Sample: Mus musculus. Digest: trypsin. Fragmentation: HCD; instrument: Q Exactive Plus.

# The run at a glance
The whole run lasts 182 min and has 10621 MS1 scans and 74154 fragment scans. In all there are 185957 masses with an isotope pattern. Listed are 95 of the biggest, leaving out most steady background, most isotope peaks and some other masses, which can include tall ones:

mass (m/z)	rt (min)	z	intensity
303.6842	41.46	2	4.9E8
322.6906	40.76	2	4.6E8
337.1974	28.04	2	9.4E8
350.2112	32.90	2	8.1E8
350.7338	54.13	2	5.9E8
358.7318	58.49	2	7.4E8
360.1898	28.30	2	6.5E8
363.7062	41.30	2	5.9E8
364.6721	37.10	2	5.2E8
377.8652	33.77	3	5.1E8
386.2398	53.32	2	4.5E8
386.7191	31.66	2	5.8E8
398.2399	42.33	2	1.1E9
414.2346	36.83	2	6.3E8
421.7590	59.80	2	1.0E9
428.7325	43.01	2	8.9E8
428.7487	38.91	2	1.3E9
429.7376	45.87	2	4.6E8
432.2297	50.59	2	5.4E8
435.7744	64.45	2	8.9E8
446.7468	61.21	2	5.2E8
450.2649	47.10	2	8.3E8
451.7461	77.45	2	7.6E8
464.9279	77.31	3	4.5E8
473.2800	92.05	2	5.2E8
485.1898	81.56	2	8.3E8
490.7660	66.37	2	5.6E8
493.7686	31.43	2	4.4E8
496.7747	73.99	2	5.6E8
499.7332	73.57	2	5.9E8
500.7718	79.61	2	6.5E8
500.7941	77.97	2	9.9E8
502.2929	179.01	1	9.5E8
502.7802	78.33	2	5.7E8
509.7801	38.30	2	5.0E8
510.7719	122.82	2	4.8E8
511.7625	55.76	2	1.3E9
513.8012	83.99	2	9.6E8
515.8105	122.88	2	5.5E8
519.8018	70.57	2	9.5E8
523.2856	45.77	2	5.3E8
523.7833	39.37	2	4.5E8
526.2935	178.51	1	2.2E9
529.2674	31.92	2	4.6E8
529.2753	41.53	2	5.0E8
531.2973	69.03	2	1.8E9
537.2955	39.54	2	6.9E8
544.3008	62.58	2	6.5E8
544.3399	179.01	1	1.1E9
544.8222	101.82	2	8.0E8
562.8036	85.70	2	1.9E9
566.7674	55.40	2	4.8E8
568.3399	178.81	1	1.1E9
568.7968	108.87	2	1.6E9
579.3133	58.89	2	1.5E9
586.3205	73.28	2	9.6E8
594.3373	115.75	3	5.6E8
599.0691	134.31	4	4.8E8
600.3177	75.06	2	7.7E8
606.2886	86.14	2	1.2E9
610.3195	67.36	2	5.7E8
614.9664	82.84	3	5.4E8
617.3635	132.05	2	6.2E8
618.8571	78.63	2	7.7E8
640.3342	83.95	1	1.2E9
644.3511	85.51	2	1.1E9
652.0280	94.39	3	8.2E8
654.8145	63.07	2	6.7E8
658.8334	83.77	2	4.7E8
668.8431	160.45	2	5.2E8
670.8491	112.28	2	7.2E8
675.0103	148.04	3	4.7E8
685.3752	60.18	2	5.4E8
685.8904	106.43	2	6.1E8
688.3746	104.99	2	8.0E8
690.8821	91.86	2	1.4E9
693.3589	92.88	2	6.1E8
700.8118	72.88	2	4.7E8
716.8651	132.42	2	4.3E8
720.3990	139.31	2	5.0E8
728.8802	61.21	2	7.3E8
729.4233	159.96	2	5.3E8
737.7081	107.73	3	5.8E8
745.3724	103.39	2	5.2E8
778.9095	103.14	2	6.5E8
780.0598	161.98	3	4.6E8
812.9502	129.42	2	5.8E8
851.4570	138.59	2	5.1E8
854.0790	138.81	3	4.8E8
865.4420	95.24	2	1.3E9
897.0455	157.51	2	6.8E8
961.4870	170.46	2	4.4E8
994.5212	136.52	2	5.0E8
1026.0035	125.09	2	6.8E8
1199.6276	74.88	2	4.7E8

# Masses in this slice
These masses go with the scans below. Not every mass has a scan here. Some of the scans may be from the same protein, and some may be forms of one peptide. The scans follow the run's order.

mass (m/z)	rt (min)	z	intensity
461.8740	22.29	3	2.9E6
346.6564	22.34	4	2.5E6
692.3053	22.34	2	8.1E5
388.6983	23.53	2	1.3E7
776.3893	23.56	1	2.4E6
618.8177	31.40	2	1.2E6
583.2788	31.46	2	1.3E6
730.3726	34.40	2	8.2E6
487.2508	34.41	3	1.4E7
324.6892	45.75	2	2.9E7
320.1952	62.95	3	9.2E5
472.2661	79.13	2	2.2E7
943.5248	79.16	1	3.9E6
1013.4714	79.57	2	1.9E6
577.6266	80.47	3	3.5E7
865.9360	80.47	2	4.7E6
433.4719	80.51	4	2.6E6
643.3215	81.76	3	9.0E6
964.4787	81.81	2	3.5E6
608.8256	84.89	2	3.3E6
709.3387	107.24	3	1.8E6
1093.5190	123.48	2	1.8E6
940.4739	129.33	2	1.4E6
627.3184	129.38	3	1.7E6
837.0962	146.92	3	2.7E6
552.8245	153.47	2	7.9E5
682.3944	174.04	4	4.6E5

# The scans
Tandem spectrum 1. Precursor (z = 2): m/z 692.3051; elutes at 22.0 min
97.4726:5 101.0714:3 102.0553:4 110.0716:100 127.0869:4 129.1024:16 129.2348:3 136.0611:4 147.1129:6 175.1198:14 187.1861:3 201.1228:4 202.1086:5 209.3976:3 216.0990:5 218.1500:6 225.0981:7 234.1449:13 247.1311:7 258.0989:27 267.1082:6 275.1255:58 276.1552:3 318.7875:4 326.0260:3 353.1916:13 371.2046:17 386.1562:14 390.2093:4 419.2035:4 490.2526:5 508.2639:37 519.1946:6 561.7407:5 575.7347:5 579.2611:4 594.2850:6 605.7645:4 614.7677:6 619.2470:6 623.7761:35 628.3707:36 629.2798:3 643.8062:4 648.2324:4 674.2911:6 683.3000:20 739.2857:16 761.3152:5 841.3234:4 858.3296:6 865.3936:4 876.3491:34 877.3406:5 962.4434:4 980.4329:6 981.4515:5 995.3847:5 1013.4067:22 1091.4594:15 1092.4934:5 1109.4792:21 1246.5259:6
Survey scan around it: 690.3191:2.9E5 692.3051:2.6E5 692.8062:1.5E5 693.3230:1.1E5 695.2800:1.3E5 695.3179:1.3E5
Fragment matches:
m/z 147.1129: y1
m/z 234.1449: y2
m/z 371.2046: y3
m/z 508.2639: y4
m/z 980.4329: y8
m/z 1109.4792: y9
m/z 1246.5259: y10
m/z 623.7761: y10++
m/z 275.1255: b2
m/z 519.1946: b4
m/z 648.2324: b5
m/z 761.3152: b6
m/z 876.3491: b7
m/z 1013.4067: b8
m/z 575.7347: b9++
m/z 619.2470: b10++
m/z 129.1024: y1-H2O
m/z 353.1916: y3-H2O
m/z 490.2526: y4-H2O
m/z 962.4434: y8-H2O
m/z 1091.4594: y9-H2O
m/z 614.7677: y10-H2O++
m/z 386.1562: b3-H2O
m/z 858.3296: b7-H2O
m/z 995.3847: b8-H2O
m/z 247.1311: a2
m/z 683.3000: precursor-H2O++
m/z 225.0981: internal HS
m/z 267.1082: internal HE
m/z 102.0553: immonium E
m/z 110.0716: immonium H
Plausible peptides: {"HHEDEIDHHSK": "almost certain, 99%"}

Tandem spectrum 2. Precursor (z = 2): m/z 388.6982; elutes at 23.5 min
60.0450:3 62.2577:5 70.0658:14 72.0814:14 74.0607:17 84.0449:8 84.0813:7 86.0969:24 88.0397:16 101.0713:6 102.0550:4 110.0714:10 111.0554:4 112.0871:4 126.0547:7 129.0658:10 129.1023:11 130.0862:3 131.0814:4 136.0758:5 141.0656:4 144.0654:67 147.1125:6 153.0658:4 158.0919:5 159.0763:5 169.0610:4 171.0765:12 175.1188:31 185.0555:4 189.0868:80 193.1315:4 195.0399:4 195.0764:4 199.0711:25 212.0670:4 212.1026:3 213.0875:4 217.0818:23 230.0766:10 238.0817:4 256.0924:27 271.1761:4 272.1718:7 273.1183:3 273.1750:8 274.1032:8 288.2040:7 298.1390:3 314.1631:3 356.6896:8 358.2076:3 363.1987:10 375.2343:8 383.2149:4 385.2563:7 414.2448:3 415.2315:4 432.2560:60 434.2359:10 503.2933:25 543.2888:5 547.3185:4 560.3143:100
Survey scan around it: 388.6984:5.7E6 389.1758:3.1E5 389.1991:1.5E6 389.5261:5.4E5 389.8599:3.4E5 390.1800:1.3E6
Fragment matches:
m/z 175.1188: y1
m/z 288.2040: y2
m/z 375.2343: y3
m/z 432.2560: y4
m/z 503.2933: y5
m/z 560.3143: y6
m/z 217.0818: b2
m/z 274.1032: b3
m/z 158.0919: y1-NH3
m/z 271.1761: y2-NH3
m/z 358.2076: y3-NH3
m/z 414.2448: y4-H2O
m/z 415.2315: y4-NH3
m/z 543.2888: y6-NH3
m/z 199.0711: b2-H2O
m/z 256.0924: b3-H2O
m/z 88.0397: a1
m/z 189.0868: a2
m/z 101.0713: internal GA-CO
m/z 129.0658: internal GA
m/z 131.0814: internal TG-CO
m/z 141.0656: internal TG-H2O
m/z 159.0763: internal TG
m/z 273.1183: internal GAGS
m/z 60.0450: immonium S
m/z 74.0607: immonium T
m/z 86.0969: immonium L/I
m/z 112.0871: immonium R-NH3
Plausible peptides: {"DTGAGSIR": "almost certain, 99%"}

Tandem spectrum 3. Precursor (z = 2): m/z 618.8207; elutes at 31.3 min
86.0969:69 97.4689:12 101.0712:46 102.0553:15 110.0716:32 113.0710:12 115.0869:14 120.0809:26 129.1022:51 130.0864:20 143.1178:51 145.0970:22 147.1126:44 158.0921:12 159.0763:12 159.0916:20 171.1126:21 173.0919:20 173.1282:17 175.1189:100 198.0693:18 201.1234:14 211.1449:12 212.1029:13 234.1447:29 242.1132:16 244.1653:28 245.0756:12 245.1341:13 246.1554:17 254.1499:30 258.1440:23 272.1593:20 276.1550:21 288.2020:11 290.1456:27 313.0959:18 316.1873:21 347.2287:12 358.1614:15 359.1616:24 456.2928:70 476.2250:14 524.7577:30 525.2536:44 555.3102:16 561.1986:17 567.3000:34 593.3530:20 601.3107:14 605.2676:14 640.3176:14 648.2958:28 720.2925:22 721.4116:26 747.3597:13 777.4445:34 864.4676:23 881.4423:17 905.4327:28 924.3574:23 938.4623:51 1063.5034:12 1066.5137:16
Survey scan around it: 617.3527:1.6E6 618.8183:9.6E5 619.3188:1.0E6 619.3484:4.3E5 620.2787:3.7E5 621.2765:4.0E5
Fragment matches:
m/z 175.1189: y1
m/z 288.2020: y2
m/z 456.2928: y4
m/z 593.3530: y5
m/z 721.4116: y7
m/z 881.4423: y8
m/z 938.4623: y9
m/z 1066.5137: y10
m/z 171.1126: b2
m/z 158.0921: y1-NH3
m/z 525.2536: y10-NH3++
m/z 143.1178: a2
m/z 86.0969: immonium L/I
m/z 101.0712: immonium Q
m/z 110.0716: immonium H
Plausible peptides: {"AVQGC[Carbamidomethyl]GAHPAIR": "highly likely, 90%"}

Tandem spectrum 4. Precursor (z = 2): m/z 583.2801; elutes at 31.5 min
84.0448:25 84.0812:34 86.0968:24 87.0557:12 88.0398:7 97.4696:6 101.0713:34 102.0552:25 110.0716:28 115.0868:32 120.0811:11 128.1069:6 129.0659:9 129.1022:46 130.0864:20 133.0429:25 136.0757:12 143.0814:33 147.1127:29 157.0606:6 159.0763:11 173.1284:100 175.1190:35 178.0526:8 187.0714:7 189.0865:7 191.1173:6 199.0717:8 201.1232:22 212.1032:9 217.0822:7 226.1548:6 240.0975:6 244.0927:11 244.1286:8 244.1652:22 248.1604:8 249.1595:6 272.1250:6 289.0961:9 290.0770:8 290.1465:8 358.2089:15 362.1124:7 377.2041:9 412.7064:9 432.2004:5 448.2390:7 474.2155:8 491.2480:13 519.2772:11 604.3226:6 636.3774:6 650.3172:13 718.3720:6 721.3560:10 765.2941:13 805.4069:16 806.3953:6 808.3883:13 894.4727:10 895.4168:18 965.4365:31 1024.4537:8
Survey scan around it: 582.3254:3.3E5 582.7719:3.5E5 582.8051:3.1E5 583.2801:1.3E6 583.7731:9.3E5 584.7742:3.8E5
Fragment matches:
m/z 147.1127: y1
m/z 248.1604: y2
m/z 377.2041: y3
m/z 491.2480: y4
m/z 718.3720: y6
m/z 805.4069: y7
m/z 965.4365: y8
m/z 201.1232: b2
m/z 129.1022: y1-H2O
m/z 130.0864: y1-NH3
m/z 474.2155: y4-NH3
m/z 173.1284: a2
m/z 362.1124: internal C[Carbamidomethyl]SN
m/z 84.0448: immonium E-H2O
m/z 84.0812: immonium K-NH3
m/z 86.0968: immonium L/I
m/z 87.0557: immonium N
m/z 102.0552: immonium E
m/z 133.0429: immonium C(cam)
Plausible peptides: {"TVC[Carbamidomethyl]SNINETK": "almost certain, 99%"}
Probably mixed in: AAESSAMAATEK/2 at m/z 583.77, with b2 143.0814, b3 272.1250, y4 448.2390, y5 519.2772, y6 650.3172, y7 721.3560, y8 808.3883, y9 895.4168

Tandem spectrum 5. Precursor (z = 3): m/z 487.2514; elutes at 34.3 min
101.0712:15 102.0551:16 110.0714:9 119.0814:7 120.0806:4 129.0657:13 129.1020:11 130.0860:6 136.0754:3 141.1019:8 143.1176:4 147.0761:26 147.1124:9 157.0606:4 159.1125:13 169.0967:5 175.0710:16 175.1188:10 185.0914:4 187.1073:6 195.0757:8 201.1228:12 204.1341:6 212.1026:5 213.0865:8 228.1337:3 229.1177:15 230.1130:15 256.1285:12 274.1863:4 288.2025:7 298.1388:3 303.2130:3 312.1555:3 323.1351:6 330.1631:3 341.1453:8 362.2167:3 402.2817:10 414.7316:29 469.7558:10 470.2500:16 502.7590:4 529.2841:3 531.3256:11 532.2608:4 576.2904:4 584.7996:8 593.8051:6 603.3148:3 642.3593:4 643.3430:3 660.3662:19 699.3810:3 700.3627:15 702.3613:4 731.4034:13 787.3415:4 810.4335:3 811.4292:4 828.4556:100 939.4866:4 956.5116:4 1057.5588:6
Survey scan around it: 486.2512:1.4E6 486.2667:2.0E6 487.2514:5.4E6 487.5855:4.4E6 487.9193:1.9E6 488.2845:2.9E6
Fragment matches:
m/z 147.1124: y1
m/z 303.2130: y2
m/z 402.2817: y3
m/z 531.3256: y4
m/z 660.3662: y5
m/z 731.4034: y6
m/z 828.4556: y7
m/z 414.7316: y7++
m/z 956.5116: y8
m/z 1057.5588: y9
m/z 529.2841: y9++
m/z 593.8051: y10++
m/z 643.3430: y11++
m/z 175.0710: b2
m/z 129.1020: y1-H2O
m/z 130.0860: y1-NH3
m/z 642.3593: y5-H2O
m/z 811.4292: y7-NH3
m/z 939.4866: y8-NH3
m/z 469.7558: y8-H2O++
m/z 470.2500: y8-NH3++
m/z 584.7996: y10-H2O++
m/z 157.0606: b2-H2O
m/z 256.1285: b3-H2O
m/z 147.0761: a2
m/z 141.1019: internal PA-CO
m/z 159.1125: internal SV-CO
m/z 169.0967: internal PA
m/z 187.1073: internal SV
m/z 201.1228: internal VE-CO
m/z 212.1026: internal TQ-H2O
m/z 229.1177: internal VE
m/z 230.1130: internal TQ
m/z 298.1388: internal PAE
m/z 312.1555: internal VET-H2O
m/z 330.1631: internal VET
m/z 101.0712: immonium Q
m/z 102.0551: immonium E
Plausible peptides: {"SSVETQPAEEVRK": "almost certain, 99%"}

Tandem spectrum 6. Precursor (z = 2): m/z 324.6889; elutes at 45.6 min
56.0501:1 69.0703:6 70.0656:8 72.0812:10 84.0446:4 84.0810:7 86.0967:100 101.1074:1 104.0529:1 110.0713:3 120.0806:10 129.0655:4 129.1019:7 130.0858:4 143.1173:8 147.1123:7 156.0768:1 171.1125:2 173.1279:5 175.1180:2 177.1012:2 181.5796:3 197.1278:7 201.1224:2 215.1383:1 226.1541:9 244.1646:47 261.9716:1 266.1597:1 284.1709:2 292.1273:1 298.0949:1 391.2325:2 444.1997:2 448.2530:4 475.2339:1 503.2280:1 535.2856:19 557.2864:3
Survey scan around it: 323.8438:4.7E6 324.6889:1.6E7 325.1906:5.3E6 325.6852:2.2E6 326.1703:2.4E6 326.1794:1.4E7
Fragment matches: nothing assigned
Plausible peptides: unknown

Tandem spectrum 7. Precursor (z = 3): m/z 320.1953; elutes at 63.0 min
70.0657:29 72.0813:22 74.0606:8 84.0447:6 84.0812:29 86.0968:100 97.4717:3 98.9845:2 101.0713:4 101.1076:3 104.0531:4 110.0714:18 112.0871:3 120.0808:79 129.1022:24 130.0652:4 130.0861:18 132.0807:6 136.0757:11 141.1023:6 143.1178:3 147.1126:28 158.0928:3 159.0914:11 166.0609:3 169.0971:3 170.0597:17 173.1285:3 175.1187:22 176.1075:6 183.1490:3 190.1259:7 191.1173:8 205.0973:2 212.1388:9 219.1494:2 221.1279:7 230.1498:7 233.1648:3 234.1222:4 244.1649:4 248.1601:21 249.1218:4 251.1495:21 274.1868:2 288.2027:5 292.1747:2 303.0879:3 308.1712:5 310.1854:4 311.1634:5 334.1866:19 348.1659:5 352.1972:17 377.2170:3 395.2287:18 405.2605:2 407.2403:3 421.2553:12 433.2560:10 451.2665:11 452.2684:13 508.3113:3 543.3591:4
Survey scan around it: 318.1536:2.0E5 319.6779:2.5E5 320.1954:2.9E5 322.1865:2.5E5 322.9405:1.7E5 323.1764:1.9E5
Fragment matches:
m/z 147.1126: y1
m/z 74.0606: y1++
m/z 248.1601: y2
m/z 395.2287: y3
m/z 508.3113: y4
m/z 251.1495: b2
m/z 352.1972: b3
m/z 451.2665: b4
m/z 129.1022: y1-H2O
m/z 130.0861: y1-NH3
m/z 230.1498: y2-H2O
m/z 377.2170: y3-H2O
m/z 334.1866: b3-H2O
m/z 433.2560: b4-H2O
m/z 221.1279: internal FT-CO
m/z 249.1218: internal FT
m/z 72.0813: immonium V
m/z 84.0812: immonium K-NH3
m/z 86.0968: immonium L/I
m/z 101.1076: immonium K
m/z 110.0714: immonium H
m/z 120.0808: immonium F
Plausible peptides: {"LHTVLFTK": "almost certain, 99%"}

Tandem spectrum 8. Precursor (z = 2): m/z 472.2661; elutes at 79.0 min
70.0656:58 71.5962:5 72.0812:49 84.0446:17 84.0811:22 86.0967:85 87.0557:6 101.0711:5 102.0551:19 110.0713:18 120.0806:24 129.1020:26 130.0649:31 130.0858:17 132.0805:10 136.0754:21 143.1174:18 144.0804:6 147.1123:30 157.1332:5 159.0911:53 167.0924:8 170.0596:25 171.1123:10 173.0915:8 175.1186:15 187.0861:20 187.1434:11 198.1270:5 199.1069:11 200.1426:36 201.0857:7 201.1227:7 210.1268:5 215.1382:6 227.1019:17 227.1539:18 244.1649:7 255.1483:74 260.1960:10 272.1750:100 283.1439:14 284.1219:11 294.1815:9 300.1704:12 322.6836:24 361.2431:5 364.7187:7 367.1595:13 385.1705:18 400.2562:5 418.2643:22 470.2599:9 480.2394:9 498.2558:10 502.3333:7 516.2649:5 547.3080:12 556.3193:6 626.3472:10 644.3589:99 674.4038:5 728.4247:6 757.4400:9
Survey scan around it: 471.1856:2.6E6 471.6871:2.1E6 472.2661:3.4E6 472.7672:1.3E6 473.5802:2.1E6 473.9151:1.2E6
Fragment matches:
m/z 147.1123: y1
m/z 260.1960: y2
m/z 361.2431: y3
m/z 418.2643: y4
m/z 547.3080: y5
m/z 644.3589: y6
m/z 322.6836: y6++
m/z 757.4400: y7
m/z 300.1704: b2
m/z 129.1020: y1-H2O
m/z 130.0858: y1-NH3
m/z 400.2562: y4-H2O
m/z 201.1227: y4-NH3++
m/z 626.3472: y6-H2O
m/z 272.1750: a2
m/z 187.1434: internal TL-CO
m/z 199.1069: internal PE-CO
m/z 215.1382: internal TL
m/z 227.1019: internal PE
m/z 284.1219: internal PEG
m/z 385.1705: internal PEGT
m/z 498.2558: internal PEGTL
m/z 70.0656: immonium P
m/z 84.0446: immonium E-H2O
m/z 84.0811: immonium K-NH3
m/z 86.0967: immonium L/I
m/z 102.0551: immonium E
m/z 159.0911: immonium W
Plausible peptides: {"WLPEGTLK": "almost certain, 99%"}

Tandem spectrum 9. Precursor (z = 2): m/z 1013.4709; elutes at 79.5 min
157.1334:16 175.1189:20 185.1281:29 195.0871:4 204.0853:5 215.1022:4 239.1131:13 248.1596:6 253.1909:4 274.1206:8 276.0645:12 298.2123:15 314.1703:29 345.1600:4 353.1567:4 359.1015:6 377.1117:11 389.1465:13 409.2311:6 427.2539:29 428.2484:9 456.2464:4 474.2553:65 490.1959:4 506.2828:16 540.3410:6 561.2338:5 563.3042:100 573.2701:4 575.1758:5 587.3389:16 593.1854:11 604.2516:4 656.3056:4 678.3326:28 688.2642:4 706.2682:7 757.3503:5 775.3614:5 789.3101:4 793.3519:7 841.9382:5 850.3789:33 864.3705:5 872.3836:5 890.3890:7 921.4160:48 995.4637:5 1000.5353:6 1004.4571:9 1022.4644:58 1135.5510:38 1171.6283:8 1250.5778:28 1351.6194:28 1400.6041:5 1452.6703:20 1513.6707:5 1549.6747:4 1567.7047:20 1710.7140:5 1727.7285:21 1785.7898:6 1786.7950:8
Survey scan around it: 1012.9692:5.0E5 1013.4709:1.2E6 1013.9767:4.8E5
Fragment matches:
m/z 175.1189: y1
m/z 1452.6703: y12
m/z 1567.7047: y13
m/z 1727.7285: y14
m/z 864.3705: y14++
m/z 298.2123: b3
m/z 573.2701: b5
m/z 1022.4644: y8-NH3
m/z 1135.5510: y9-NH3
m/z 1549.6747: y13-H2O
m/z 775.3614: y13-H2O++
m/z 1710.7140: y14-NH3
m/z 1004.4571: precursor-NH3++
Plausible peptides: {"LLAC[Carbamidomethyl]DGNEIDTMFVDRR as its M+1 isotope": "about even, 45%"}

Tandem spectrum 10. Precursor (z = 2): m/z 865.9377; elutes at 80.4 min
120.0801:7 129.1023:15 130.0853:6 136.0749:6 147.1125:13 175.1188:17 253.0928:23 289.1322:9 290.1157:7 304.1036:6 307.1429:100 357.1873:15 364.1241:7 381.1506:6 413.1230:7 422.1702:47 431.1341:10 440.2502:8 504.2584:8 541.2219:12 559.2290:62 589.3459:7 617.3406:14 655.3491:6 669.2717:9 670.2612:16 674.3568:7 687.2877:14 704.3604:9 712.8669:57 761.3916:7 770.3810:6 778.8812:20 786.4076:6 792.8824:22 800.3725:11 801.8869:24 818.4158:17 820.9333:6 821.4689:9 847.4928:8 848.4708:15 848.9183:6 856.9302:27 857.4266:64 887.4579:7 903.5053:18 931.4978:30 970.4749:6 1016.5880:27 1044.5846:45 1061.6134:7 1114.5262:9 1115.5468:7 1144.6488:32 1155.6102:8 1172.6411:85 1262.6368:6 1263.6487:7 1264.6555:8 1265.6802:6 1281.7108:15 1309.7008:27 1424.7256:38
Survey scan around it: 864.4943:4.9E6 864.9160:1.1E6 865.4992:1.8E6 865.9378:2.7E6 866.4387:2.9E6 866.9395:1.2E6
Fragment matches:
m/z 147.1125: y1
m/z 307.1429: y2
m/z 422.1702: y3
m/z 559.2290: y4
m/z 687.2877: y5
m/z 800.3725: y6
m/z 970.4749: y8
m/z 1114.5262: y10
m/z 357.1873: b3
m/z 504.2584: b4
m/z 617.3406: b5
m/z 674.3568: b6
m/z 761.3916: b7
m/z 818.4158: b8
m/z 931.4978: b9
m/z 1044.5846: b10
m/z 1172.6411: b11
m/z 1309.7008: b12
m/z 655.3491: b12++
m/z 1424.7256: b13
m/z 712.8669: b13++
m/z 792.8824: b14++
m/z 129.1023: y1-H2O
m/z 130.0853: y1-NH3
m/z 289.1322: y2-H2O
m/z 290.1157: y2-NH3
m/z 541.2219: y4-H2O
m/z 669.2717: y5-H2O
m/z 670.2612: y5-NH3
m/z 778.8812: y14-H2O++
m/z 1155.6102: b11-NH3
m/z 704.3604: b13-NH3++
m/z 589.3459: a5
m/z 903.5053: a9
m/z 1016.5880: a10
m/z 1144.6488: a11
m/z 1281.7108: a12
m/z 856.9302: precursor-H2O++
m/z 857.4266: precursor-NH3++
m/z 253.0928: internal HD
m/z 381.1506: internal QHD
m/z 413.1230: internal HDC[Carbamidomethyl]
m/z 120.0801: immonium F
Plausible peptides: {"RAEFLGSGLLQHDC[Carbamidomethyl]K": "almost certain, 99%"}

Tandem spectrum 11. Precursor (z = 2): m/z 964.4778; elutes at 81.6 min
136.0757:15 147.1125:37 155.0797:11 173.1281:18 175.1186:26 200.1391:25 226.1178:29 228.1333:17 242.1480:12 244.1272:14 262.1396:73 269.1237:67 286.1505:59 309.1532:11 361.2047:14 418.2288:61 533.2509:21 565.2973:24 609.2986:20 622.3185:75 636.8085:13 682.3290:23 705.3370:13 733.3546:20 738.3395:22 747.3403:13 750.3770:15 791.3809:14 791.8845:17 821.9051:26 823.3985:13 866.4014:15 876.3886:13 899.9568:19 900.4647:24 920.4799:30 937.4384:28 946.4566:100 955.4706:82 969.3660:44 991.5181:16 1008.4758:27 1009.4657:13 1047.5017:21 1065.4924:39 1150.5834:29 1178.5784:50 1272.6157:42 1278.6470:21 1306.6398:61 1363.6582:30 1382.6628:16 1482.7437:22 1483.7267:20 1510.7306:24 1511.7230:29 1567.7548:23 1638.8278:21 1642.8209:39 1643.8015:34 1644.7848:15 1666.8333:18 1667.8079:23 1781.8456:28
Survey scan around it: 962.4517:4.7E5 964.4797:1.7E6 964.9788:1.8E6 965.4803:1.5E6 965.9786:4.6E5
Fragment matches:
m/z 147.1125: y1
m/z 262.1396: y2
m/z 361.2047: y3
m/z 418.2288: y4
m/z 565.2973: y5
m/z 622.3185: y6
m/z 750.3770: y7
m/z 920.4799: y9
m/z 991.5181: y10
m/z 821.9051: y17++
m/z 899.9568: y18++
m/z 286.1505: b2
m/z 609.2986: b5
m/z 738.3395: b6
m/z 866.4014: b8
m/z 937.4384: b9
m/z 1008.4758: b10
m/z 1065.4924: b11
m/z 533.2509: b11++
m/z 1178.5784: b12
m/z 1306.6398: b13
m/z 1363.6582: b14
m/z 682.3290: b14++
m/z 1510.7306: b15
m/z 1567.7548: b16
m/z 1781.8456: b18
m/z 244.1272: y2-H2O
m/z 733.3546: y7-NH3
m/z 269.1237: b2-NH3
m/z 1150.5834: a12
m/z 1278.6470: a13
m/z 955.4706: precursor-H2O++
m/z 242.1480: internal LQ
m/z 900.4647: y18++ iso1
m/z 1511.7230: b15 iso1
Plausible peptides: {"ERPPEEGAAAGLQGFGVDK": "almost certain, 99%"}

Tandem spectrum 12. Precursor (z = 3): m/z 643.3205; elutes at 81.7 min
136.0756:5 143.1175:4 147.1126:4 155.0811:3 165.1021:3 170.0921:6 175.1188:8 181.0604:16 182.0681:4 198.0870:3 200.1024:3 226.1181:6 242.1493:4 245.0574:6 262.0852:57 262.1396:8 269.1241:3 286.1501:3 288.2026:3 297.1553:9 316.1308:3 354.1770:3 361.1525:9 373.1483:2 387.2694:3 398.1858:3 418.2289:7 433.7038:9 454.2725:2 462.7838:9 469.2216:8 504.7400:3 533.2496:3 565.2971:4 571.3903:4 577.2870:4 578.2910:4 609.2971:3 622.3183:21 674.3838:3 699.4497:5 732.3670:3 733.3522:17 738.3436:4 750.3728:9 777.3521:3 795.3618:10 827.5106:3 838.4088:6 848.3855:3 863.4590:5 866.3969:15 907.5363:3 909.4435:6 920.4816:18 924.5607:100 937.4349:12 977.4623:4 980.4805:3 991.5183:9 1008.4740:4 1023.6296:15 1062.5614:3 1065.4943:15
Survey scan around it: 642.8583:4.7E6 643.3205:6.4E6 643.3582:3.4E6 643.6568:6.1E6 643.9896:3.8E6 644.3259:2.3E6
The same neutral mass as scan 11, at another charge and at about the same time. The peaks in common include scan 11's y1, y2, y4, y5, y6, y7, y9 and y10.
Fragment matches:
m/z 147.1126: y1
m/z 262.1396: y2
m/z 418.2289: y4
m/z 565.2971: y5
m/z 622.3183: y6
m/z 750.3728: y7
m/z 863.4590: y8
m/z 920.4816: y9
m/z 991.5183: y10
m/z 1062.5614: y11
m/z 286.1501: b2
m/z 609.2971: b5
m/z 738.3436: b6
m/z 795.3618: b7
m/z 398.1858: b7++
m/z 866.3969: b8
m/z 433.7038: b8++
m/z 937.4349: b9
m/z 469.2216: b9++
m/z 1008.4740: b10
m/z 504.7400: b10++
m/z 1065.4943: b11
m/z 533.2496: b11++
m/z 732.3670: y7-H2O
m/z 733.3522: y7-NH3
m/z 269.1241: b2-NH3
m/z 777.3521: b7-H2O
m/z 848.3855: b8-H2O
m/z 838.4088: a8
m/z 909.4435: a9
m/z 980.4805: a10
m/z 200.1024: internal GAA
m/z 242.1493: internal AGL
Plausible peptides: {"ERPPEEGAAAGLQGFGVDK": "almost certain, 99%"}
Probably mixed in: NM[Oxidation]VPQQALVIR/2 at m/z 642.86, with y1 175.1188, b2 262.0852, y2 288.2026, b3 361.1525, y3 387.2694, y5 571.3903, y6 699.4497, y7 827.5106, y8 924.5607, y9 1023.6296

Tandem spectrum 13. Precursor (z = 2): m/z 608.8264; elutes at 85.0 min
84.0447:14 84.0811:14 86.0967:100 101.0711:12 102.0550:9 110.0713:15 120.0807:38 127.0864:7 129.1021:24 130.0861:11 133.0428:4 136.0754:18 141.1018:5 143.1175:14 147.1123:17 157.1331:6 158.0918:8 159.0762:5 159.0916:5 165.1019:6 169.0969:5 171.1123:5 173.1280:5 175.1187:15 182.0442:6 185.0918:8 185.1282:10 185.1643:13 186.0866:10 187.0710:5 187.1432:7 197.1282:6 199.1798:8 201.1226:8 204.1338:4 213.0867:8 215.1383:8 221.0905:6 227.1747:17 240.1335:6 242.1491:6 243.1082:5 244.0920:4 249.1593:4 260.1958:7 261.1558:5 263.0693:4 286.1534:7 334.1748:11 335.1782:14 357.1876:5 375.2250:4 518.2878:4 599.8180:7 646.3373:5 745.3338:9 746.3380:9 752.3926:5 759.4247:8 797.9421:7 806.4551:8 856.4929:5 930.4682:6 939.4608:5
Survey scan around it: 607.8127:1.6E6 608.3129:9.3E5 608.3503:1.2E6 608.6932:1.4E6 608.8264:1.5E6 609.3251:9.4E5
Fragment matches:
m/z 147.1123: y1
m/z 260.1958: y2
m/z 646.3373: y5
m/z 759.4247: y6
m/z 129.1021: y1-H2O
m/z 130.0861: y1-NH3
m/z 213.0867: b2-NH3
m/z 101.0711: a1
m/z 599.8180: precursor-H2O++
m/z 84.0447: immonium E-H2O
m/z 84.0811: immonium K-NH3
m/z 86.0967: immonium L/I
m/z 102.0550: immonium E
Plausible peptides: {"QTDLLQEELK": "almost certain, 99%"}

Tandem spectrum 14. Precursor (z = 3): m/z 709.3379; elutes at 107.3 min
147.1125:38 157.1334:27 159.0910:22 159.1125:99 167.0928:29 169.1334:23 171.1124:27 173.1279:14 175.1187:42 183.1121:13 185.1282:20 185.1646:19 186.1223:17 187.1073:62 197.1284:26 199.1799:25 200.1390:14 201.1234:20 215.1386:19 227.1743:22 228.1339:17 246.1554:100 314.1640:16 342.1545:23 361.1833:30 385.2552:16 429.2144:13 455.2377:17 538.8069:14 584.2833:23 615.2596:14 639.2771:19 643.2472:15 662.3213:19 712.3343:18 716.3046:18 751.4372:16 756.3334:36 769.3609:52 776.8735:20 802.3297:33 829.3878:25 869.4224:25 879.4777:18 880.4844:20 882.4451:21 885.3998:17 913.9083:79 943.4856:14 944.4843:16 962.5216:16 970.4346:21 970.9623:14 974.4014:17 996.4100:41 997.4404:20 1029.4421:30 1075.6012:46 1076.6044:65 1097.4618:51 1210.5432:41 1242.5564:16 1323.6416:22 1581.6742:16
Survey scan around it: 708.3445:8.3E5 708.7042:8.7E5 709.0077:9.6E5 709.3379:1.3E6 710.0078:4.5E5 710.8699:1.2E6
Fragment matches:
m/z 175.1187: y1
m/z 246.1554: y2
m/z 361.1833: y3
m/z 639.2771: y5
m/z 802.3297: y6
m/z 996.4100: y7
m/z 1097.4618: y8
m/z 1210.5432: y9
m/z 1323.6416: y10
m/z 662.3213: y10++
m/z 776.8735: y12++
m/z 885.3998: y14++
m/z 913.9083: y15++
m/z 970.4346: y16++
m/z 187.1073: b2
m/z 159.1125: a2
m/z 228.1339: internal IGG
Plausible peptides: {"SVIGGC[Carbamidomethyl]TQLLTH[Carbamidomethyl]YYDDAR": "highly likely, 90%"}

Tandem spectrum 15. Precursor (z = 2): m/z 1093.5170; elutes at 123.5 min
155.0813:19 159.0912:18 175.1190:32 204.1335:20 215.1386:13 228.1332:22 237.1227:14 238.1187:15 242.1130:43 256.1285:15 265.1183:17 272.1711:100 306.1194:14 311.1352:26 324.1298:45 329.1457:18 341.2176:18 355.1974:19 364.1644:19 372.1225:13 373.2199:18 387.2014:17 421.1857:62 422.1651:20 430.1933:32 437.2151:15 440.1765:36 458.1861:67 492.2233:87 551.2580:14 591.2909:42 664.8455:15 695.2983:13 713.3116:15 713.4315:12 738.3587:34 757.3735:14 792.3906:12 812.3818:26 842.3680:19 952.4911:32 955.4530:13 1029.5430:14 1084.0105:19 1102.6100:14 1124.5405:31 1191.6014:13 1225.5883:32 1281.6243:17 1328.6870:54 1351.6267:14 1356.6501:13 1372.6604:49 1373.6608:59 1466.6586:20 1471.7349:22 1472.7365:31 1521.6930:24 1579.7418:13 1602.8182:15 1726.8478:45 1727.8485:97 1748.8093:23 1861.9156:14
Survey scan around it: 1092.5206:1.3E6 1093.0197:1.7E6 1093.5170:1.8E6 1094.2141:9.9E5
Fragment matches:
m/z 175.1190: y1
m/z 272.1711: y2
m/z 387.2014: y3
m/z 792.3906: y6
m/z 1191.6014: y10
m/z 1351.6267: y11
m/z 1466.6586: y12
m/z 1579.7418: y13
m/z 228.1332: b2
Plausible peptides: {"VQDTYLDC[Carbamidomethyl]GTLQYLEDPR": "highly likely, 90%"}

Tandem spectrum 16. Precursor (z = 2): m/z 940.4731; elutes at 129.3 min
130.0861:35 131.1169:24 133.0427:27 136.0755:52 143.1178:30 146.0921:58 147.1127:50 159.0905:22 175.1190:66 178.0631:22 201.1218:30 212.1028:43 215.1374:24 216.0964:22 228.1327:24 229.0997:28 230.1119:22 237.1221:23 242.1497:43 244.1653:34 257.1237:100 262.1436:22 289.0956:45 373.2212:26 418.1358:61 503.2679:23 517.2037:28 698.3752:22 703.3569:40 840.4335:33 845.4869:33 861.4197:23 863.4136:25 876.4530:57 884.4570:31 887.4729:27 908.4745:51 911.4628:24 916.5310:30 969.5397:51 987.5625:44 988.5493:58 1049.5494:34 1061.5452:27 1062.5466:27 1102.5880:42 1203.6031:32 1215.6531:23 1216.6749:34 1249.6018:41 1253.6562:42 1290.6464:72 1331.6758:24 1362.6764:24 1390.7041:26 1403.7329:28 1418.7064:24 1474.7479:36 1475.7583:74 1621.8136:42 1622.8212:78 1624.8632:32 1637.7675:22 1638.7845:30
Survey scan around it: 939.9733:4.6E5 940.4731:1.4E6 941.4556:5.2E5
Fragment matches:
m/z 147.1127: y1
m/z 698.3752: y6
m/z 884.4570: y8
m/z 1253.6562: y12
m/z 1390.7041: y13
m/z 876.4530: y16++
m/z 130.0861: y1-NH3
m/z 1474.7479: y14-NH3
m/z 212.1028: b3-CH4SO
m/z 908.4745: precursor-CH4SO++
Plausible peptides: {"GAM[Oxidation]LTHGNVVADFSGFLK": "highly likely, 85%", "GALM[Oxidation]THGNVVADFSGFLK": "less likely, 5%"}

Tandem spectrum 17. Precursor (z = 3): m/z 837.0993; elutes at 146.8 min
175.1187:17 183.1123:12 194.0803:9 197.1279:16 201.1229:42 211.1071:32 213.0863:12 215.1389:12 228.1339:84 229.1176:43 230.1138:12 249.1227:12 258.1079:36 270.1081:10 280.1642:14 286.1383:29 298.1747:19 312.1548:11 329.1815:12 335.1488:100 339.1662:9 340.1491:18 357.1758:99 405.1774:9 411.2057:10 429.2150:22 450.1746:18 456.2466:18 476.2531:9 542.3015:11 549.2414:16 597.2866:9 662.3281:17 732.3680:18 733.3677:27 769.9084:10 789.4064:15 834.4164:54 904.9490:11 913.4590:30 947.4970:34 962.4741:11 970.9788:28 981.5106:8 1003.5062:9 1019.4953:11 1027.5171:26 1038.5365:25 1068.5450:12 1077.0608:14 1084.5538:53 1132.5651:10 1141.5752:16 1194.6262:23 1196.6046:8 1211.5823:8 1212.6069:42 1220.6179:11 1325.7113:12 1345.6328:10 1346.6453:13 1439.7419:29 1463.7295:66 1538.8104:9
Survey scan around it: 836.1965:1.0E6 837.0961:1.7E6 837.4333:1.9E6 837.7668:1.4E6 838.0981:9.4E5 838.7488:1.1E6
Fragment matches:
m/z 175.1187: y1
m/z 335.1488: y2
m/z 450.1746: y3
m/z 549.2414: y4
m/z 662.3281: y5
m/z 733.3677: y6
m/z 834.4164: y7
m/z 947.4970: y8
m/z 1084.5538: y9
m/z 1212.6069: y10
m/z 1325.7113: y11
m/z 1439.7419: y12
m/z 1538.8104: y13
m/z 769.9084: y13++
m/z 913.4590: y16++
m/z 970.9788: y17++
m/z 1027.5171: y18++
m/z 1077.0608: y19++
m/z 1141.5752: y20++
m/z 228.1339: b2
m/z 357.1758: b3
m/z 456.2466: b4
m/z 904.9490: y16-NH3++
m/z 962.4741: y17-NH3++
m/z 1068.5450: y19-NH3++
m/z 1132.5651: y20-H2O++
m/z 1196.6046: y21-H2O++
m/z 211.1071: b2-NH3
m/z 339.1662: b3-H2O
m/z 340.1491: b3-NH3
m/z 329.1815: a3
m/z 197.1279: internal LT-H2O
m/z 201.1229: internal EV-CO
m/z 215.1389: internal LT
m/z 229.1176: internal EV
m/z 230.1138: internal QE-CO
m/z 258.1079: internal QE
m/z 286.1383: internal LN[Deamidated]G
Plausible peptides: {"VQEVLN[Deamidated]GTEVNLQHLTALVDC[Carbamidomethyl]R": "almost certain, 99%"}

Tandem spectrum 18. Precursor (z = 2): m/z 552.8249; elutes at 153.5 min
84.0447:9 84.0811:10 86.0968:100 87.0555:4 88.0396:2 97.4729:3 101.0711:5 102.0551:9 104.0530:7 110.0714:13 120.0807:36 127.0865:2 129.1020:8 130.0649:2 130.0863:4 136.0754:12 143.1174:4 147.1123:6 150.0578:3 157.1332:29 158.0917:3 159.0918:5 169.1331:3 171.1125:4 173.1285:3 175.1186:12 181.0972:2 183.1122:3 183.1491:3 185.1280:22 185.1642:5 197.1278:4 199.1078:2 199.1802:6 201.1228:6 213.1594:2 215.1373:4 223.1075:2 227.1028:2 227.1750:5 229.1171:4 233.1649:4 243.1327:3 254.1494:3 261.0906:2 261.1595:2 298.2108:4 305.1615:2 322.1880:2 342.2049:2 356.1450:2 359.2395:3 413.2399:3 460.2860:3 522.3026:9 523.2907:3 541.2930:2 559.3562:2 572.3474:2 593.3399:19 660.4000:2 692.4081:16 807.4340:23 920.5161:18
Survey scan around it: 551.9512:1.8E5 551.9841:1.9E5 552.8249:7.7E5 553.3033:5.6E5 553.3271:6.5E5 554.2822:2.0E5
Fragment matches:
m/z 175.1186: y1
m/z 322.1880: y2
m/z 522.3026: y4
m/z 593.3399: y5
m/z 692.4081: y6
m/z 807.4340: y7
m/z 920.5161: y8
m/z 185.1280: b2
m/z 298.2108: b3
m/z 413.2399: b4
m/z 158.0917: y1-NH3
m/z 305.1615: y2-NH3
m/z 157.1332: a2
m/z 143.1174: internal VA-CO
m/z 171.1125: internal VA
m/z 173.1285: internal SL-CO
m/z 183.1122: internal SL-H2O
m/z 199.1802: internal LL-CO
m/z 201.1228: internal SL
m/z 227.1750: internal LL
m/z 229.1171: internal LD
m/z 233.1649: internal LF-CO
m/z 261.1595: internal LF
m/z 86.0968: immonium L/I
m/z 88.0396: immonium D
m/z 120.0807: immonium F
Plausible peptides: {"ALLDVASLFR": "almost certain, 99%"}

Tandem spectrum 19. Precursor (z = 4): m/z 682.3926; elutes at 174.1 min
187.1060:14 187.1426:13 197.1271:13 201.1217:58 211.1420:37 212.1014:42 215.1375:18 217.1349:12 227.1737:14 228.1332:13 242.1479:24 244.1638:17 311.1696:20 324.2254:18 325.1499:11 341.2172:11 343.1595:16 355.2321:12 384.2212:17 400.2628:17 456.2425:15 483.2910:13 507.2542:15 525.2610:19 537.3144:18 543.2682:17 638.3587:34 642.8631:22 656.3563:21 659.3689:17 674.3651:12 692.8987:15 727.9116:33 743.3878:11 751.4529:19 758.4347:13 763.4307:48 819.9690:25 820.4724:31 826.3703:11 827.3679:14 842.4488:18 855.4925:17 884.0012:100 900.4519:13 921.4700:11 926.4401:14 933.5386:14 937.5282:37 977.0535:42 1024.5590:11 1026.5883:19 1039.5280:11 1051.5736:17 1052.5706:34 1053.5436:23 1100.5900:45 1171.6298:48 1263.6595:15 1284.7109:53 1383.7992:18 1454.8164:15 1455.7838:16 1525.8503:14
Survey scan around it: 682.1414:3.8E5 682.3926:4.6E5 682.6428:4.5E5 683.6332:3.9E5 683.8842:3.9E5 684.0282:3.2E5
Fragment matches:
m/z 244.1638: y2
m/z 400.2628: y3
m/z 537.3144: y4
m/z 751.4529: y6
m/z 937.5282: y7
m/z 1100.5900: y8
m/z 1171.6298: y9
m/z 1284.7109: y10
m/z 642.8631: y10++
m/z 1454.8164: y12
m/z 727.9116: y12++
m/z 1525.8503: y13
m/z 763.4307: y13++
m/z 819.9690: y14++
m/z 855.4925: y15++
m/z 884.0012: y16++
m/z 933.5386: y17++
m/z 977.0535: y18++
m/z 1026.5883: y19++
m/z 201.1217: b2
m/z 674.3651: b7
m/z 543.2682: b6-H2O
m/z 656.3563: b7-H2O
m/z 842.4488: b9-H2O
m/z 187.1060: internal VS
m/z 187.1426: internal TL-CO
m/z 197.1271: internal TL-H2O
m/z 215.1375: internal TL
m/z 228.1332: internal VGA
m/z 242.1479: internal GAL
m/z 341.2172: internal VGAL
m/z 355.2321: internal LAAV
m/z 820.4724: y14++ iso1
Plausible peptides: {"SLSATTLVSVGALAAVLAYWLTHRPK as its M+1 isotope": "almost certain, 99%"}

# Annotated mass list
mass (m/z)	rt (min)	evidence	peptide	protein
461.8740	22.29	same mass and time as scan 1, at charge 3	HHEDEIDHHSK	Atp5if1
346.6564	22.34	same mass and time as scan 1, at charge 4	HHEDEIDHHSK	Atp5if1
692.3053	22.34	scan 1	HHEDEIDHHSK	Atp5if1
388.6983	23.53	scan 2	DTGAGSIR	Atp5if1
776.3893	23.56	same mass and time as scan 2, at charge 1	DTGAGSIR	Atp5if1
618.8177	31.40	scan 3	AVQGC[Carbamidomethyl]GAHPAIR	Nf1
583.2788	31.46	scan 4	TVC[Carbamidomethyl]SNINETK	Prex1
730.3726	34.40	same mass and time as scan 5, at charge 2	SSVETQPAEEVRK	Epb41l2
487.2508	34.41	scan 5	SSVETQPAEEVRK	Epb41l2
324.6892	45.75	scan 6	no label	-
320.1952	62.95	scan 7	LHTVLFTK	Prex1
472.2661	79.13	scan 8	WLPEGTLK	Acsl6
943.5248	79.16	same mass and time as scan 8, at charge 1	WLPEGTLK	Acsl6
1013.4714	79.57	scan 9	LLAC[Carbamidomethyl]DGNEIDTMFVDRR as its M+1 isotope (only a guess)	Abhd16a, if the peptide is right
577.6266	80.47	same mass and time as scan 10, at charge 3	RAEFLGSGLLQHDC[Carbamidomethyl]K	Acsl6
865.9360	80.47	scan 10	RAEFLGSGLLQHDC[Carbamidomethyl]K	Acsl6
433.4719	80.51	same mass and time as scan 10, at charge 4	RAEFLGSGLLQHDC[Carbamidomethyl]K	Acsl6
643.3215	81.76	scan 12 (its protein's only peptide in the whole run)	ERPPEEGAAAGLQGFGVDK	Cmtm5 (rests on one peptide)
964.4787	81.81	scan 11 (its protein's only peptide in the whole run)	ERPPEEGAAAGLQGFGVDK	Cmtm5 (rests on one peptide)
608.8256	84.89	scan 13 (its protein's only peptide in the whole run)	QTDLLQEELK	Lhfpl4 (rests on one peptide)
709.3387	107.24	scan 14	SVIGGC[Carbamidomethyl]TQLLTH[Carbamidomethyl]YYDDAR	Acsl6
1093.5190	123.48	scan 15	VQDTYLDC[Carbamidomethyl]GTLQYLEDPR	Plxnc1
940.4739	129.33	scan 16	GAM[Oxidation]LTHGNVVADFSGFLK	Acsl6
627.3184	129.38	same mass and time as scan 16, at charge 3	GAM[Oxidation]LTHGNVVADFSGFLK	Acsl6
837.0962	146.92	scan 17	VQEVLN[Deamidated]GTEVNLQHLTALVDC[Carbamidomethyl]R	Ttyh3
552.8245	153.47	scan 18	ALLDVASLFR	Cpt1c
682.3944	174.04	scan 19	SLSATTLVSVGALAAVLAYWLTHRPK as its M+1 isotope	Acsl6

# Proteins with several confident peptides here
- Scans 1 and 2: 2 peptides of ATPase inhibitor, mitochondrial (Atp5if1, O35143). These scans cover residues 34-41 and 73-83 of its 106 residues.
- Scans 4 and 7: 2 peptides of Phosphatidylinositol 3,4,5-trisphosphate-dependent Rac exchanger 1 protein (Prex1, Q69ZK0). These scans cover residues 227-236 and 1454-1461 of its 1650 residues.
- Scans 8, 10, 14, 16 and 19: 5 peptides of Long-chain-fatty-acid--CoA ligase 6 (Acsl6, Q91WC3). These scans cover residues 24-49, 73-90, 129-143, 285-302 and 544-551 of its 697 residues.